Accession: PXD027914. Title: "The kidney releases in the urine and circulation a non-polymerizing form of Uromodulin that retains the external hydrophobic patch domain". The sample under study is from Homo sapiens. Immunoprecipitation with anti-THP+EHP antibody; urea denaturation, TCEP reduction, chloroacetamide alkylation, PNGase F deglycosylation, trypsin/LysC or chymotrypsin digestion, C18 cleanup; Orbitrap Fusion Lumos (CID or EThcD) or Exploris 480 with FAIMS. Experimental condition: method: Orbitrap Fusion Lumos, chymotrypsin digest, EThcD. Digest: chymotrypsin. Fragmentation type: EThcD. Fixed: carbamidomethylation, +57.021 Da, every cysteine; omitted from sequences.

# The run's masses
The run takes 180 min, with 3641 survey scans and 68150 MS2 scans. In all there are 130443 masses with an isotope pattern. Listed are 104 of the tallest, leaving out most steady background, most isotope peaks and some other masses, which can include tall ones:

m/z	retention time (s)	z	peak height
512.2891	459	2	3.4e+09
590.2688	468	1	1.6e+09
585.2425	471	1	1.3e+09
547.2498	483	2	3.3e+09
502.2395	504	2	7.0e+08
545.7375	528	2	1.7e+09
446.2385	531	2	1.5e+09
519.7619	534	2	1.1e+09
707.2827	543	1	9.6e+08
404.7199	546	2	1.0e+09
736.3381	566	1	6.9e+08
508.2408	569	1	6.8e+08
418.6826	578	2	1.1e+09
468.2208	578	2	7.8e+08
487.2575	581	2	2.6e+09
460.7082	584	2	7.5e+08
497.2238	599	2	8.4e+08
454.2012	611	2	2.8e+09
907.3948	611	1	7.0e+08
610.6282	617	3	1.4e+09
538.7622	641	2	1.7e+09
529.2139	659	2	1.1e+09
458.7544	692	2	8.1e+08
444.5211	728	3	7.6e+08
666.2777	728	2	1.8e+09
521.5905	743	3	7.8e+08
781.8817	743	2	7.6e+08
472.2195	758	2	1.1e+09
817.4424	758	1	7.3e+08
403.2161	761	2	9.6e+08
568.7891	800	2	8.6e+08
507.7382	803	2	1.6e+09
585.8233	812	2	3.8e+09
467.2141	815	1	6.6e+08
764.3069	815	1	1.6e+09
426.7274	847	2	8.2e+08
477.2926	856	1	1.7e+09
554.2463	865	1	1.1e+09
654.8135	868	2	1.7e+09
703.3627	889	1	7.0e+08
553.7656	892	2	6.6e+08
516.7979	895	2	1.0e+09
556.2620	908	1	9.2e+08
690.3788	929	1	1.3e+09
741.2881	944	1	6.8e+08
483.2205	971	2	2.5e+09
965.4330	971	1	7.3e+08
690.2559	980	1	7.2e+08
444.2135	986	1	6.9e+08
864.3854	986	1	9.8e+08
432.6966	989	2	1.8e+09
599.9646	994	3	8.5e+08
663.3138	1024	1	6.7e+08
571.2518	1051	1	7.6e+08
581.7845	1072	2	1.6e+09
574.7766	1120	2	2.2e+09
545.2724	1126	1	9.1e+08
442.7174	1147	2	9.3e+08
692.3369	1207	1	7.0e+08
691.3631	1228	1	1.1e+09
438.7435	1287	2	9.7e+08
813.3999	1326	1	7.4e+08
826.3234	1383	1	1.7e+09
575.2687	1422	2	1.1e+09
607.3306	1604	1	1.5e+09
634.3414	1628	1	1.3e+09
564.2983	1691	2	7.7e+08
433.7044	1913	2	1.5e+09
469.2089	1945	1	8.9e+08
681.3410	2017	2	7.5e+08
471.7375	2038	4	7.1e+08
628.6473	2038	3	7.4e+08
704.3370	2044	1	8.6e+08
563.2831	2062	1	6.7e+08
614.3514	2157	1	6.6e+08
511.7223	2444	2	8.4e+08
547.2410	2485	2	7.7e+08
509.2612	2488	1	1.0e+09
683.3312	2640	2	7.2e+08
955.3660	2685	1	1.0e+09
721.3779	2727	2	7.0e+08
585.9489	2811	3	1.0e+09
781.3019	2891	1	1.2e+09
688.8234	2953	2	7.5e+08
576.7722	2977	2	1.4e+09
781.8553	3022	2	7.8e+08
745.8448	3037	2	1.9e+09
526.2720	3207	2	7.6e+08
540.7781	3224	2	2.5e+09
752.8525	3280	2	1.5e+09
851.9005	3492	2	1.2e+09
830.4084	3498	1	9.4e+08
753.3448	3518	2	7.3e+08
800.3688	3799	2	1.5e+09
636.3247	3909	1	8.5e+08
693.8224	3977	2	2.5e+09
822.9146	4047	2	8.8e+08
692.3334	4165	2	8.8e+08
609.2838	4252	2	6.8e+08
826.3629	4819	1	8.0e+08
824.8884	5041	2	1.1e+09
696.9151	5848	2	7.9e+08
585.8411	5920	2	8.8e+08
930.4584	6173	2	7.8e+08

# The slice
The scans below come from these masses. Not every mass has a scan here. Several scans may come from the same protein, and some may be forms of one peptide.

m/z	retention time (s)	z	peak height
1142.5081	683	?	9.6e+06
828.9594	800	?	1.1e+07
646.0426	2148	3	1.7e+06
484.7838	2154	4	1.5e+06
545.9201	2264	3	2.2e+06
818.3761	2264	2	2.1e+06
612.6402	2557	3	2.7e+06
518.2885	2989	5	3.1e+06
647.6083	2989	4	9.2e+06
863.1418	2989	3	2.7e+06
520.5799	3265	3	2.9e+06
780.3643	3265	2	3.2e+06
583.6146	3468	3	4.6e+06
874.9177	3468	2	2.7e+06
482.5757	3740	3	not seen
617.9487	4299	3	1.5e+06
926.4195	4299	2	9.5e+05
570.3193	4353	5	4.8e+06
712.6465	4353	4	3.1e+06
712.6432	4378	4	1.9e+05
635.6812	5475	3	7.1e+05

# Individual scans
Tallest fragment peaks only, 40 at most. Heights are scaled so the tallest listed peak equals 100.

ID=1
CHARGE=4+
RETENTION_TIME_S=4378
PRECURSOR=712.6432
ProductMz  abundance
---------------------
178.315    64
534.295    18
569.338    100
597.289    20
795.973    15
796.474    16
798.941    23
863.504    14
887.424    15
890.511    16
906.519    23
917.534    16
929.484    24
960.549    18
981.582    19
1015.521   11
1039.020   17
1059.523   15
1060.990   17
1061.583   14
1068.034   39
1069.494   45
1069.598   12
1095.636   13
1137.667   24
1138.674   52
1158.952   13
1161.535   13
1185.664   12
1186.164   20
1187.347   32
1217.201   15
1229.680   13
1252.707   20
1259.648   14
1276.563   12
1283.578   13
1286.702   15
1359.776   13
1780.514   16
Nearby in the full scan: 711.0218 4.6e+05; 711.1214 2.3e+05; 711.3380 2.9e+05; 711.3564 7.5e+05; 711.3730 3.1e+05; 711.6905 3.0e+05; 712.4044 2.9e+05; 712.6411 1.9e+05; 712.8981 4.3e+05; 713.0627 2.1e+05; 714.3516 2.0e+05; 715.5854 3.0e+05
Fragment assignments: c14++ (795.973) | c14++ M+1 (796.474) | z13++ (798.941) | z7+ (887.424) | c23+++ (906.519) | c16++ (917.534) | c8+ (929.484) | z16++ (960.549) | c17++ (981.582) | z8+ (1015.521) | c19++ (1095.636) | z20++ (1185.664) | z20++ M+1 (1186.164) | c11+ (1252.707) | z10+H+ (1259.648)
Shortlist: {"IFNSEAHLLPILPKDKKEVEIREE": "90%"}
Protein: Mannosyl-oligosaccharide 1,2-alpha-mannosidase IA (MAN1A1, P33908)

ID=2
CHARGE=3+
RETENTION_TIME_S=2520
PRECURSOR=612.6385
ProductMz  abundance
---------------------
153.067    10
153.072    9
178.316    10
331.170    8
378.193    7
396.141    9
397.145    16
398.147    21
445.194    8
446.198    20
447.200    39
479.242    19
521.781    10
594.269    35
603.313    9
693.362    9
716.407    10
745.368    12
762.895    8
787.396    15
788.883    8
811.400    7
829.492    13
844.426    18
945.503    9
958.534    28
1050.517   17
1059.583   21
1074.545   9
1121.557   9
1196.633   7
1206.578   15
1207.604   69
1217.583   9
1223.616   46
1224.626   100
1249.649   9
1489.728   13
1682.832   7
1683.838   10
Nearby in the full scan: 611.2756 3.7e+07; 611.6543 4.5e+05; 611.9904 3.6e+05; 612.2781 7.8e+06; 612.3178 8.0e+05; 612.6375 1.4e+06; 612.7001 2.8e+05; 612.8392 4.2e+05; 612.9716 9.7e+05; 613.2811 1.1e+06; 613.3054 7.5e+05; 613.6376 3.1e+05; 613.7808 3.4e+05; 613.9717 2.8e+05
Fragment assignments: c6+ (693.362) | c13++ (762.895) | z6+ (787.396) | c14++ (844.426) | c9+ (1050.517) | c10+ (1121.557) | c11+ (1249.649) | z12+H+ (1489.728)
Shortlist: {"LMSDKTDLEAKKM[+15.9949]YF": "90%"}
Protein: Mannosyl-oligosaccharide 1,2-alpha-mannosidase IA (MAN1A1, P33908)

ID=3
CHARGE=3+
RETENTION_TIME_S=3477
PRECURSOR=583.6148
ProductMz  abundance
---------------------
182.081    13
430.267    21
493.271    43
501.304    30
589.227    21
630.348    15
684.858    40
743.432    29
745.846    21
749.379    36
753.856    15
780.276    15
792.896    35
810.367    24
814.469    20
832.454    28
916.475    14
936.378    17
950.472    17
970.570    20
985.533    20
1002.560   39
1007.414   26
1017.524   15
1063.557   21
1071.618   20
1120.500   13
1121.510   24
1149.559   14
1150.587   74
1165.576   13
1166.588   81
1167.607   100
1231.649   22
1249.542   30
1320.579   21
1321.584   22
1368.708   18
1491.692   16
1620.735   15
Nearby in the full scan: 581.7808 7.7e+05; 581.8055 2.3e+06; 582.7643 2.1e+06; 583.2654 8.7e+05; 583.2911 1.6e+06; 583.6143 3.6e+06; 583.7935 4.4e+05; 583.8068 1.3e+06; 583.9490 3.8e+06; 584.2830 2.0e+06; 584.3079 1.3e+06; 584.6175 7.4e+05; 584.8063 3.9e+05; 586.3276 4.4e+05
Fragment assignments: y1+ (182.081) | c4+ (430.267) | c5+ (501.304) | c6+ (630.348) | c12++ (684.858) | c7+ (743.432) | z13++ (745.846) | c13++ (749.379) | y13++ (753.856) | z6+ (780.276) | c14++ (792.896) | z14++ (810.367) | c8+ (814.469) | z7+ (936.378) | c9+ (970.570) | z8+ (1007.414) | c10+ (1071.618) | z9+ (1120.500) | z9+H+ (1121.510) | c11+ (1231.649) | z10+ (1249.542) | z11+ (1320.579) | z11+H+ (1321.584) | c12+ (1368.708) | z13+H+ (1491.692) | z14+H+ (1620.735)
Shortlist: {"LELGAEIARTCHESY": "99%"}
Protein: Mannosyl-oligosaccharide 1,2-alpha-mannosidase IA (MAN1A1, P33908) (or a close relative)

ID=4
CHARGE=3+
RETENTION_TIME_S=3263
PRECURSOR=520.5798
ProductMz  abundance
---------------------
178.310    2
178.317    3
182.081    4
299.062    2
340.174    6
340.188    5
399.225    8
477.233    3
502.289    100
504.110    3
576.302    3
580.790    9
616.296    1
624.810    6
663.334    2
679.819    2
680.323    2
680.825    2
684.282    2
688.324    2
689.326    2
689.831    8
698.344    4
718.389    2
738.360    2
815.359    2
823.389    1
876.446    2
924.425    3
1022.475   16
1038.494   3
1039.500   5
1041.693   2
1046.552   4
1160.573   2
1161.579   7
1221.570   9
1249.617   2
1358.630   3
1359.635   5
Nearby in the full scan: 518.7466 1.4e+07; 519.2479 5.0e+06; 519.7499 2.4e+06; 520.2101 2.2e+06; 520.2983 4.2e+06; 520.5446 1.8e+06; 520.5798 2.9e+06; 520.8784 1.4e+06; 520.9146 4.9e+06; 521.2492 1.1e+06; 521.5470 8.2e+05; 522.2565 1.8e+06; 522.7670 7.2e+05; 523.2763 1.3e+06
Fragment assignments: y1+ (182.081) | c3+ (340.174) | c4+ (477.233) | c5+ (576.302) | b13++ (616.296) | c13++ (624.810) | c6+ (663.334) | z13++ (679.819) | z13++ M+1 (680.323) | b14-H2O++ (680.825) | b14++ (689.831) | c14++ (698.344) | y8+ (815.359) | c9+ (876.446) | c11+ (1046.552) | c12-H+ (1160.573) | c12+ (1161.579) | z12+ (1221.570) | z13+ (1358.630) | z13+H+ (1359.635)
Shortlist: {"GQHHVSVGGLGDSFY": "99%"}
Protein: Mannosyl-oligosaccharide 1,2-alpha-mannosidase IA (MAN1A1, P33908)

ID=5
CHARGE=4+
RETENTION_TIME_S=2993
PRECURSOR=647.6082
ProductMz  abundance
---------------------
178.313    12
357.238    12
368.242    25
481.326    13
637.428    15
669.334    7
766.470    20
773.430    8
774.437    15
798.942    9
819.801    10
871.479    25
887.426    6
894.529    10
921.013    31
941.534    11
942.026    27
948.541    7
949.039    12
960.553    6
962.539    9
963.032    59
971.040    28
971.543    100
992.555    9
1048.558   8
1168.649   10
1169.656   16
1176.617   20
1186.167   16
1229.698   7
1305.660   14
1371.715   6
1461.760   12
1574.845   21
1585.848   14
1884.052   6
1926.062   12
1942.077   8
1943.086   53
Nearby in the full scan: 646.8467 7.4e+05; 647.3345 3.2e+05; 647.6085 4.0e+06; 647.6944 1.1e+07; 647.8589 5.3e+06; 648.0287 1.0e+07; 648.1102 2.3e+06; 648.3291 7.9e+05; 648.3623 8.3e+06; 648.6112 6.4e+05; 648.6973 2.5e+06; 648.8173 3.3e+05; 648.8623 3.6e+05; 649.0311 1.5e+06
Against scan 1, the neutral mass is about 260.14 Da lighter. Shared peaks include that scan's z7+, z13++ and z16++. Moved by the same mass, divided by the ion's charge: that scan's c8+ to 669.334 (c6+ here), c11+ to 992.555 (c9+ here), c23+++ to 819.801 (c21+++ here).
Fragment assignments: c6+ (669.334) | z13++ (798.942) | c21+++ (819.801) | z7+ (887.426) | b17-NH3++ (948.541) | b17-NH3++ M+1 (949.039) | z16++ (960.553) | c9+ (992.555) | b11-NH3+ (1168.649)
Shortlist: {"NSEAHLLPILPKDKKEVEIREE": "60%", "something else": "40%"}
Protein: Mannosyl-oligosaccharide 1,2-alpha-mannosidase IA (MAN1A1, P33908), if the peptide is right

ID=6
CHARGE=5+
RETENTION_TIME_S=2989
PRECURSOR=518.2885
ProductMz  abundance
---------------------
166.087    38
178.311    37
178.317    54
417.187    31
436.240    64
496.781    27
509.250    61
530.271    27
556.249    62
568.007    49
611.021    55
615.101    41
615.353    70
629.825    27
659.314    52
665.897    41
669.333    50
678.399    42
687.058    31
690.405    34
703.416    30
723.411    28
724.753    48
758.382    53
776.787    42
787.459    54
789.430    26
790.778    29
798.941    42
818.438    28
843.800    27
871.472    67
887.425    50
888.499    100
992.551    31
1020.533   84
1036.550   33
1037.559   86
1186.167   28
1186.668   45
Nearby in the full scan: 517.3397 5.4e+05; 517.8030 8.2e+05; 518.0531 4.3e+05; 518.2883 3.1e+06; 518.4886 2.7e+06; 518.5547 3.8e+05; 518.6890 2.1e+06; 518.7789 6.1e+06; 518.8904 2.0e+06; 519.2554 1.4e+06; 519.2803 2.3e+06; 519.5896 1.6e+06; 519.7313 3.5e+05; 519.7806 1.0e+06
Relative to scan 1, the neutral mass is about 260.14 Da lighter. The peaks in common include that scan's z7+ and z13++. Shifted by that mass, divided by the ion's charge: that scan's c8+ to 669.333 (c6+ here), c11+ to 992.551 (c9+ here), c14++ to 665.897 (c12++ here), c16++ to 787.459 (c14++ here).
Fragment assignments: z3+ (417.187) | c9++ (496.781) | z4+ (530.271) | c5+ (556.249) | c15+++ (568.007) | c16+++ (611.021) | z10++ (629.825) | z5+ (659.314) | c12++ (665.897) | c6+ (669.333) | z17+++ (678.399) | c18+++ (687.058) | c13++ (723.411) | c19+++ (724.753) | z6+ (758.382) | c20+++ (776.787) | c14++ (787.459) | z20+++ (790.778) | z13++ (798.941) | z7+ (887.425) | c9+ (992.551)
Shortlist: {"NSEAHLLPILPKDKKEVEIREE": "99%"}
Protein: Mannosyl-oligosaccharide 1,2-alpha-mannosidase IA (MAN1A1, P33908)

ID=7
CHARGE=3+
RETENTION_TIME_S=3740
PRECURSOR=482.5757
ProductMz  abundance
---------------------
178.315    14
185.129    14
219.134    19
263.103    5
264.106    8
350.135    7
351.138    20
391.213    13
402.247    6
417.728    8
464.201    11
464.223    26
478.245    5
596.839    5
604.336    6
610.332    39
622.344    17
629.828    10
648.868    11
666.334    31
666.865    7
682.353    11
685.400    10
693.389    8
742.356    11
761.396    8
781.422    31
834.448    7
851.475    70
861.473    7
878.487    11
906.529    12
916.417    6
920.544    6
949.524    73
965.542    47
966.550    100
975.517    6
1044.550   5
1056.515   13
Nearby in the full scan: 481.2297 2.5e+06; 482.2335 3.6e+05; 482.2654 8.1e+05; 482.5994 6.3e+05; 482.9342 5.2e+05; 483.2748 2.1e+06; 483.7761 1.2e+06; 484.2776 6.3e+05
Fragment assignments: c3+ (391.213) | c4+ (478.245) | c11++ (629.828) | y11++ (666.334) | z5+ (742.356) | c8+ (861.473) | c9+ (975.517) | z9+ (1056.515)
Shortlist: {"NMKSGIGRNWPW": "90%"}
Protein: Mannosyl-oligosaccharide 1,2-alpha-mannosidase IA (MAN1A1, P33908)

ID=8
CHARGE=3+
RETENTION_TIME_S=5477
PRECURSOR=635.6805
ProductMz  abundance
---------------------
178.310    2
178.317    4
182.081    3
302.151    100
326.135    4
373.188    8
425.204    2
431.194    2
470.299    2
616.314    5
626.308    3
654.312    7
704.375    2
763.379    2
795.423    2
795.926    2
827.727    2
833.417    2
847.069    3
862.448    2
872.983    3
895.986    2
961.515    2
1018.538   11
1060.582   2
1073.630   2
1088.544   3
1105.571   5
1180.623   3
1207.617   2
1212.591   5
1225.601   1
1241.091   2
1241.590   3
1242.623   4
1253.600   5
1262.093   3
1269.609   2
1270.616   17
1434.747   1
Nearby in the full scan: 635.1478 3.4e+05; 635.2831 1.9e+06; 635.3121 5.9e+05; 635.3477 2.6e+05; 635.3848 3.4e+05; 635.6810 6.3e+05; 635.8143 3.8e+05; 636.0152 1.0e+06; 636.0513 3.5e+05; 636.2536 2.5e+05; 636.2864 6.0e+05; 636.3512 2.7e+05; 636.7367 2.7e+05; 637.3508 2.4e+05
Fragment assignments: c4+ (373.188) | b6+ (616.314) | c7+ (704.375) | c14++ (795.926) | c8+ (833.417) | z15++ (872.983) | c16++ (895.986) | c9+ (961.515) | c10+ (1060.582) | z9+ (1073.630) | c11+ (1207.617) | c13+ (1434.747)
Shortlist: {"SGNPIFAEKVM[+15.9949]NIRTVL": "90%"}
Protein: Mannosyl-oligosaccharide 1,2-alpha-mannosidase IA (MAN1A1, P33908)

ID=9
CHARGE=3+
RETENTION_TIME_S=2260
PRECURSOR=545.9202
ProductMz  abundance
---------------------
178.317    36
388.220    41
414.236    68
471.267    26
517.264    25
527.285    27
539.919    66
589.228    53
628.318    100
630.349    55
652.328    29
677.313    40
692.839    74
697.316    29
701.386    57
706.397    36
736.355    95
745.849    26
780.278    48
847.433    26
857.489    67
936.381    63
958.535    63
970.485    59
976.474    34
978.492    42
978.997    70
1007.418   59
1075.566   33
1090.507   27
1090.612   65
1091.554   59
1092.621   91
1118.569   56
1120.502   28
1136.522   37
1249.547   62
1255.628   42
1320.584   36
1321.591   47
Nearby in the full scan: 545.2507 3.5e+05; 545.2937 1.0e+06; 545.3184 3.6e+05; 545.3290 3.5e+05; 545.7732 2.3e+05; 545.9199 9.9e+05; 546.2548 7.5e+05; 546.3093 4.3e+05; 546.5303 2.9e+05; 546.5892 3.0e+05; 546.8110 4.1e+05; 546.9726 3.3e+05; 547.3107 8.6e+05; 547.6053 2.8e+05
Relative to scan 3, this peptide measures about 113.08 Da lighter. Recurring here: scan 3's z6+, z7+, z8+, z9+, z10+, z11+ and z13++. Moved by the same mass: that scan's c5+ to 388.220 (c4+ here), c6+ to 517.264 (c5+ here), c7+ to 630.349 (c6+ here), c8+ to 701.386 (c7+ here), c9+ to 857.489 (c8+ here).
Fragment assignments: c4+ (388.220) | c5+ (517.264) | precursor-H2O+++ (539.919) | c11++ (628.318) | c6+ (630.349) | c12++ (692.839) | y12++ (697.316) | c7+ (701.386) | c13++ (736.355) | z13++ (745.849) | z6+ (780.278) | c8+ (857.489) | z7+ (936.381) | c9+ (958.535) | z8+ (1007.418) | c10+ (1118.569) | z9+ (1120.502) | y9+ (1136.522) | z10+ (1249.547) | c11+ (1255.628) | z11+ (1320.584) | z11+H+ (1321.591)
Shortlist: {"ELGAEIARTCHESY": "99%"}
Protein: Mannosyl-oligosaccharide 1,2-alpha-mannosidase IA (MAN1A1, P33908) (or a close relative)

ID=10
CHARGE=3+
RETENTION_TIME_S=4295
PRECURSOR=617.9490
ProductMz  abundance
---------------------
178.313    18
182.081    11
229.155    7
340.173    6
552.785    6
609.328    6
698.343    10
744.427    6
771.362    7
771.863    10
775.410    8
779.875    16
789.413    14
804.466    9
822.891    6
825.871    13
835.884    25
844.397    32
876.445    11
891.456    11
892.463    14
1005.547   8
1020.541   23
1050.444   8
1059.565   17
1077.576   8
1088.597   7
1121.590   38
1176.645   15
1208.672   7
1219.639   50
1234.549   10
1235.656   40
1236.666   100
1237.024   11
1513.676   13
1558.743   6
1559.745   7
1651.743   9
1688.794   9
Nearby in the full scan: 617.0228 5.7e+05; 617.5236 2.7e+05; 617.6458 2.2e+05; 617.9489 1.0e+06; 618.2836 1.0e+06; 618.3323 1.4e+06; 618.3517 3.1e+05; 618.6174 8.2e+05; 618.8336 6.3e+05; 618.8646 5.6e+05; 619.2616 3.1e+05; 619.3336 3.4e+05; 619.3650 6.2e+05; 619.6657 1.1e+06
Relative to scan 4, this peptide measures about 292.11 Da heavier. Shared peaks include scan 4's c3+, c9+, c14++ and y1+. Moved by the same mass, divided by the ion's charge: that scan's b14++ to 835.884 (b16++ here), z12+ to 1513.676 (z14+ here), z13++ to 825.871 (z15++ here).
Fragment assignments: y1+ (182.081) | c3+ (340.173) | c14++ (698.343) | b15++ (771.362) | b15++ M+1 (771.863) | c15++ (779.875) | z15++ (825.871) | b16++ (835.884) | c16++ (844.397) | c9+ (876.445) | y9+ (1050.444) | z14+ (1513.676) | c15+ (1558.743) | c15+ M+1 (1559.745) | z15+H+ (1651.743)
Shortlist: {"GQHHVSVGGLGDSFYEY": "90%"}
Protein: Mannosyl-oligosaccharide 1,2-alpha-mannosidase IA (MAN1A1, P33908)

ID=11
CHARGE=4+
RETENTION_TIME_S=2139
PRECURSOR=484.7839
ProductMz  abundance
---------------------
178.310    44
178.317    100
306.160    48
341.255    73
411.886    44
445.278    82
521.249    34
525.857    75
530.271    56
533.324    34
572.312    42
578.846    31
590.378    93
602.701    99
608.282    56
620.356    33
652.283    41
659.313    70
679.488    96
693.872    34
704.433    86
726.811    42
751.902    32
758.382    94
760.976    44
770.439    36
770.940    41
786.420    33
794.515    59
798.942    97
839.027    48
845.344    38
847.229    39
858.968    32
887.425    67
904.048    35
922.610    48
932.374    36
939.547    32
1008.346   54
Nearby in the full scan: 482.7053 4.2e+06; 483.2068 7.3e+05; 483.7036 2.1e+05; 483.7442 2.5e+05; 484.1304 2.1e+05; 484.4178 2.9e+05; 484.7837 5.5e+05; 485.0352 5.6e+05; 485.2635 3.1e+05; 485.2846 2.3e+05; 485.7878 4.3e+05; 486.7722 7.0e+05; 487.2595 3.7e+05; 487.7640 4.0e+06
Compared with scan 6, this peptide measures about 651.30 Da lighter. The peaks in common include scan 6's z4+, z5+, z6+, z7+ and z13++. Shifted by that mass: scan 6's c9+ to 341.255 (c3+ here).
Fragment assignments: c3+ (341.255) | c9++ (525.857) | z4+ (530.271) | z9++ (572.312) | c10++ (590.378) | c15+++ (602.701) | z5+ (659.313) | c6+ (679.488) | z11++ (693.872) | c12++ (704.433) | z6+ (758.382) | c13++ (760.976) | c7+ (794.515) | z13++ (798.942) | c14++ (839.027) | z7+ (887.425) | c8+ (922.610)
Shortlist: {"LPILPKDKKEVEIREE": "99%"}
Protein: Mannosyl-oligosaccharide 1,2-alpha-mannosidase IA (MAN1A1, P33908)

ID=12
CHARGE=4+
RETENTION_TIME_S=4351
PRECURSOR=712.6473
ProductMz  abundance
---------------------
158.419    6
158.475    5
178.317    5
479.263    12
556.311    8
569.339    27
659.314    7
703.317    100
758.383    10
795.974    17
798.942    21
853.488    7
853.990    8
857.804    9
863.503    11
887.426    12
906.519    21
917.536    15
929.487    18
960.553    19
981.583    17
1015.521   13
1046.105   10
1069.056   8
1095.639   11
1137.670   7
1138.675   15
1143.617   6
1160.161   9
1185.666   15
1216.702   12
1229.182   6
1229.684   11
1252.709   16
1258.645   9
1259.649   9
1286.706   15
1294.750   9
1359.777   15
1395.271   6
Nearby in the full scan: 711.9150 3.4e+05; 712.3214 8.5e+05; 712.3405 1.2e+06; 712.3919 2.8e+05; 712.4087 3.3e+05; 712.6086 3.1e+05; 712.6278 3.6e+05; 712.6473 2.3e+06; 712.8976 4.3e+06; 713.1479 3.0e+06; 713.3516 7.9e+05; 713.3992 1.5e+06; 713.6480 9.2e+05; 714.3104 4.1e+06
The same precursor as scan 1 and at about the same time. The peaks in common include scan 1's c17++, c19++, c23+++, z7+, z8+, z13++, z16++ and z20++.
Fragment assignments: c4+ (479.263) | z5+ (659.314) | z6+ (758.383) | c14++ (795.974) | z13++ (798.942) | c15++ (853.488) | c15++ M+1 (853.990) | z22+++ (857.804) | z7+ (887.426) | c23+++ (906.519) | c16++ (917.536) | c8+ (929.487) | z16++ (960.553) | c17++ (981.583) | z8+ (1015.521) | c18++ (1046.105) | c19++ (1095.639) | z9+ (1143.617) | c20++ (1160.161) | z20++ (1185.666) | c21++ (1216.702) | z21++ (1229.182) | z21++ M+1 (1229.684) | c11+ (1252.709) | z10+ (1258.645) | z10+H+ (1259.649) | c22++ (1294.750)
Shortlist: {"IFNSEAHLLPILPKDKKEVEIREE": "99%"}
Protein: Mannosyl-oligosaccharide 1,2-alpha-mannosidase IA (MAN1A1, P33908)

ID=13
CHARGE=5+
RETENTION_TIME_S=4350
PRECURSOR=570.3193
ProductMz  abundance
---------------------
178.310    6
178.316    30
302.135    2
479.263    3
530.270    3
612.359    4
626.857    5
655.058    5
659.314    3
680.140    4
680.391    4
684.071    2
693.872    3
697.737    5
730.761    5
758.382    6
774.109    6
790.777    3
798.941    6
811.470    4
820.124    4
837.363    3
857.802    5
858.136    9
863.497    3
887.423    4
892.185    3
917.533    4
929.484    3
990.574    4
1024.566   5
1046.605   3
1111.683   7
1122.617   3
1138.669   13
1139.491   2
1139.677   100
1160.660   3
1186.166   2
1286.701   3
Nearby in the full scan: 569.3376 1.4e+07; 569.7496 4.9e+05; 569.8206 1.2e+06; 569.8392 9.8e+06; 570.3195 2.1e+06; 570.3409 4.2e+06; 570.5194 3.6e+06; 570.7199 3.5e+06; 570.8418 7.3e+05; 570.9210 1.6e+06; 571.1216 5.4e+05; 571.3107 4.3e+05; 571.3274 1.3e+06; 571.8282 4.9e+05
The same neutral mass as scan 12, at another charge and at about the same time. Shared peaks include scan 12's c4+, c8+, c16++, z5+, z6+, z7+, z13++ and z22+++.
Fragment assignments: c4+ (479.263) | z4+ (530.270) | c11++ (626.857) | z5+ (659.314) | z11++ (693.872) | c18+++ (697.737) | c19+++ (730.761) | z6+ (758.382) | z20+++ (790.777) | z13++ (798.941) | c21+++ (811.470) | z22+++ (857.802) | z22+++ M+1 (858.136) | y14++ (863.497) | z7+ (887.423) | c16++ (917.533) | c8+ (929.484)
Shortlist: {"IFNSEAHLLPILPKDKKEVEIREE": "99%"}
Protein: Mannosyl-oligosaccharide 1,2-alpha-mannosidase IA (MAN1A1, P33908)

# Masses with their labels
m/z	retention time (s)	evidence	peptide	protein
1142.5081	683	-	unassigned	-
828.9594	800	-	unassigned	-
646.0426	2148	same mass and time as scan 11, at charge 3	LPILPKDKKEVEIREE	MAN1A1
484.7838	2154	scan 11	LPILPKDKKEVEIREE	MAN1A1
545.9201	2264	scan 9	ELGAEIARTCHESY	MAN1A1 (or a close relative)
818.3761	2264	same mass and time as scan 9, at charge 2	ELGAEIARTCHESY	MAN1A1 (or a close relative)
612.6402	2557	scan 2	LMSDKTDLEAKKM[+15.9949]YF	MAN1A1
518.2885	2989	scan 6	NSEAHLLPILPKDKKEVEIREE	MAN1A1
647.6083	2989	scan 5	NSEAHLLPILPKDKKEVEIREE (uncertain)	MAN1A1, if the peptide is right
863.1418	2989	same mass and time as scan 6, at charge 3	NSEAHLLPILPKDKKEVEIREE	MAN1A1
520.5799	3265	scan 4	GQHHVSVGGLGDSFY	MAN1A1
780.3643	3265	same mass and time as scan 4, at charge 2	GQHHVSVGGLGDSFY	MAN1A1
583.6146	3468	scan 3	LELGAEIARTCHESY	MAN1A1 (or a close relative)
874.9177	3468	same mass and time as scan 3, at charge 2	LELGAEIARTCHESY	MAN1A1 (or a close relative)
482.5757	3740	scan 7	NMKSGIGRNWPW	MAN1A1
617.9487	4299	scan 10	GQHHVSVGGLGDSFYEY	MAN1A1
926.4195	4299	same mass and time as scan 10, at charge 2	GQHHVSVGGLGDSFYEY	MAN1A1
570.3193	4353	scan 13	IFNSEAHLLPILPKDKKEVEIREE	MAN1A1
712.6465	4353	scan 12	IFNSEAHLLPILPKDKKEVEIREE	MAN1A1
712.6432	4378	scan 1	IFNSEAHLLPILPKDKKEVEIREE	MAN1A1
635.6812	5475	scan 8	SGNPIFAEKVM[+15.9949]NIRTVL	MAN1A1

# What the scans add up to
- Scans 1, 2, 3, 4, 6, 7, 8, 9, 10, 11, 12 and 13: 10 peptides of Mannosyl-oligosaccharide 1,2-alpha-mannosidase IA (MAN1A1, P33908). These scans cover residues 328-339, 364-380, 402-418, 424-438, 498-512 and 630-653 of its 653 residues. 2 of the peptides could also come from a close relative. Scan 5 may belong here too.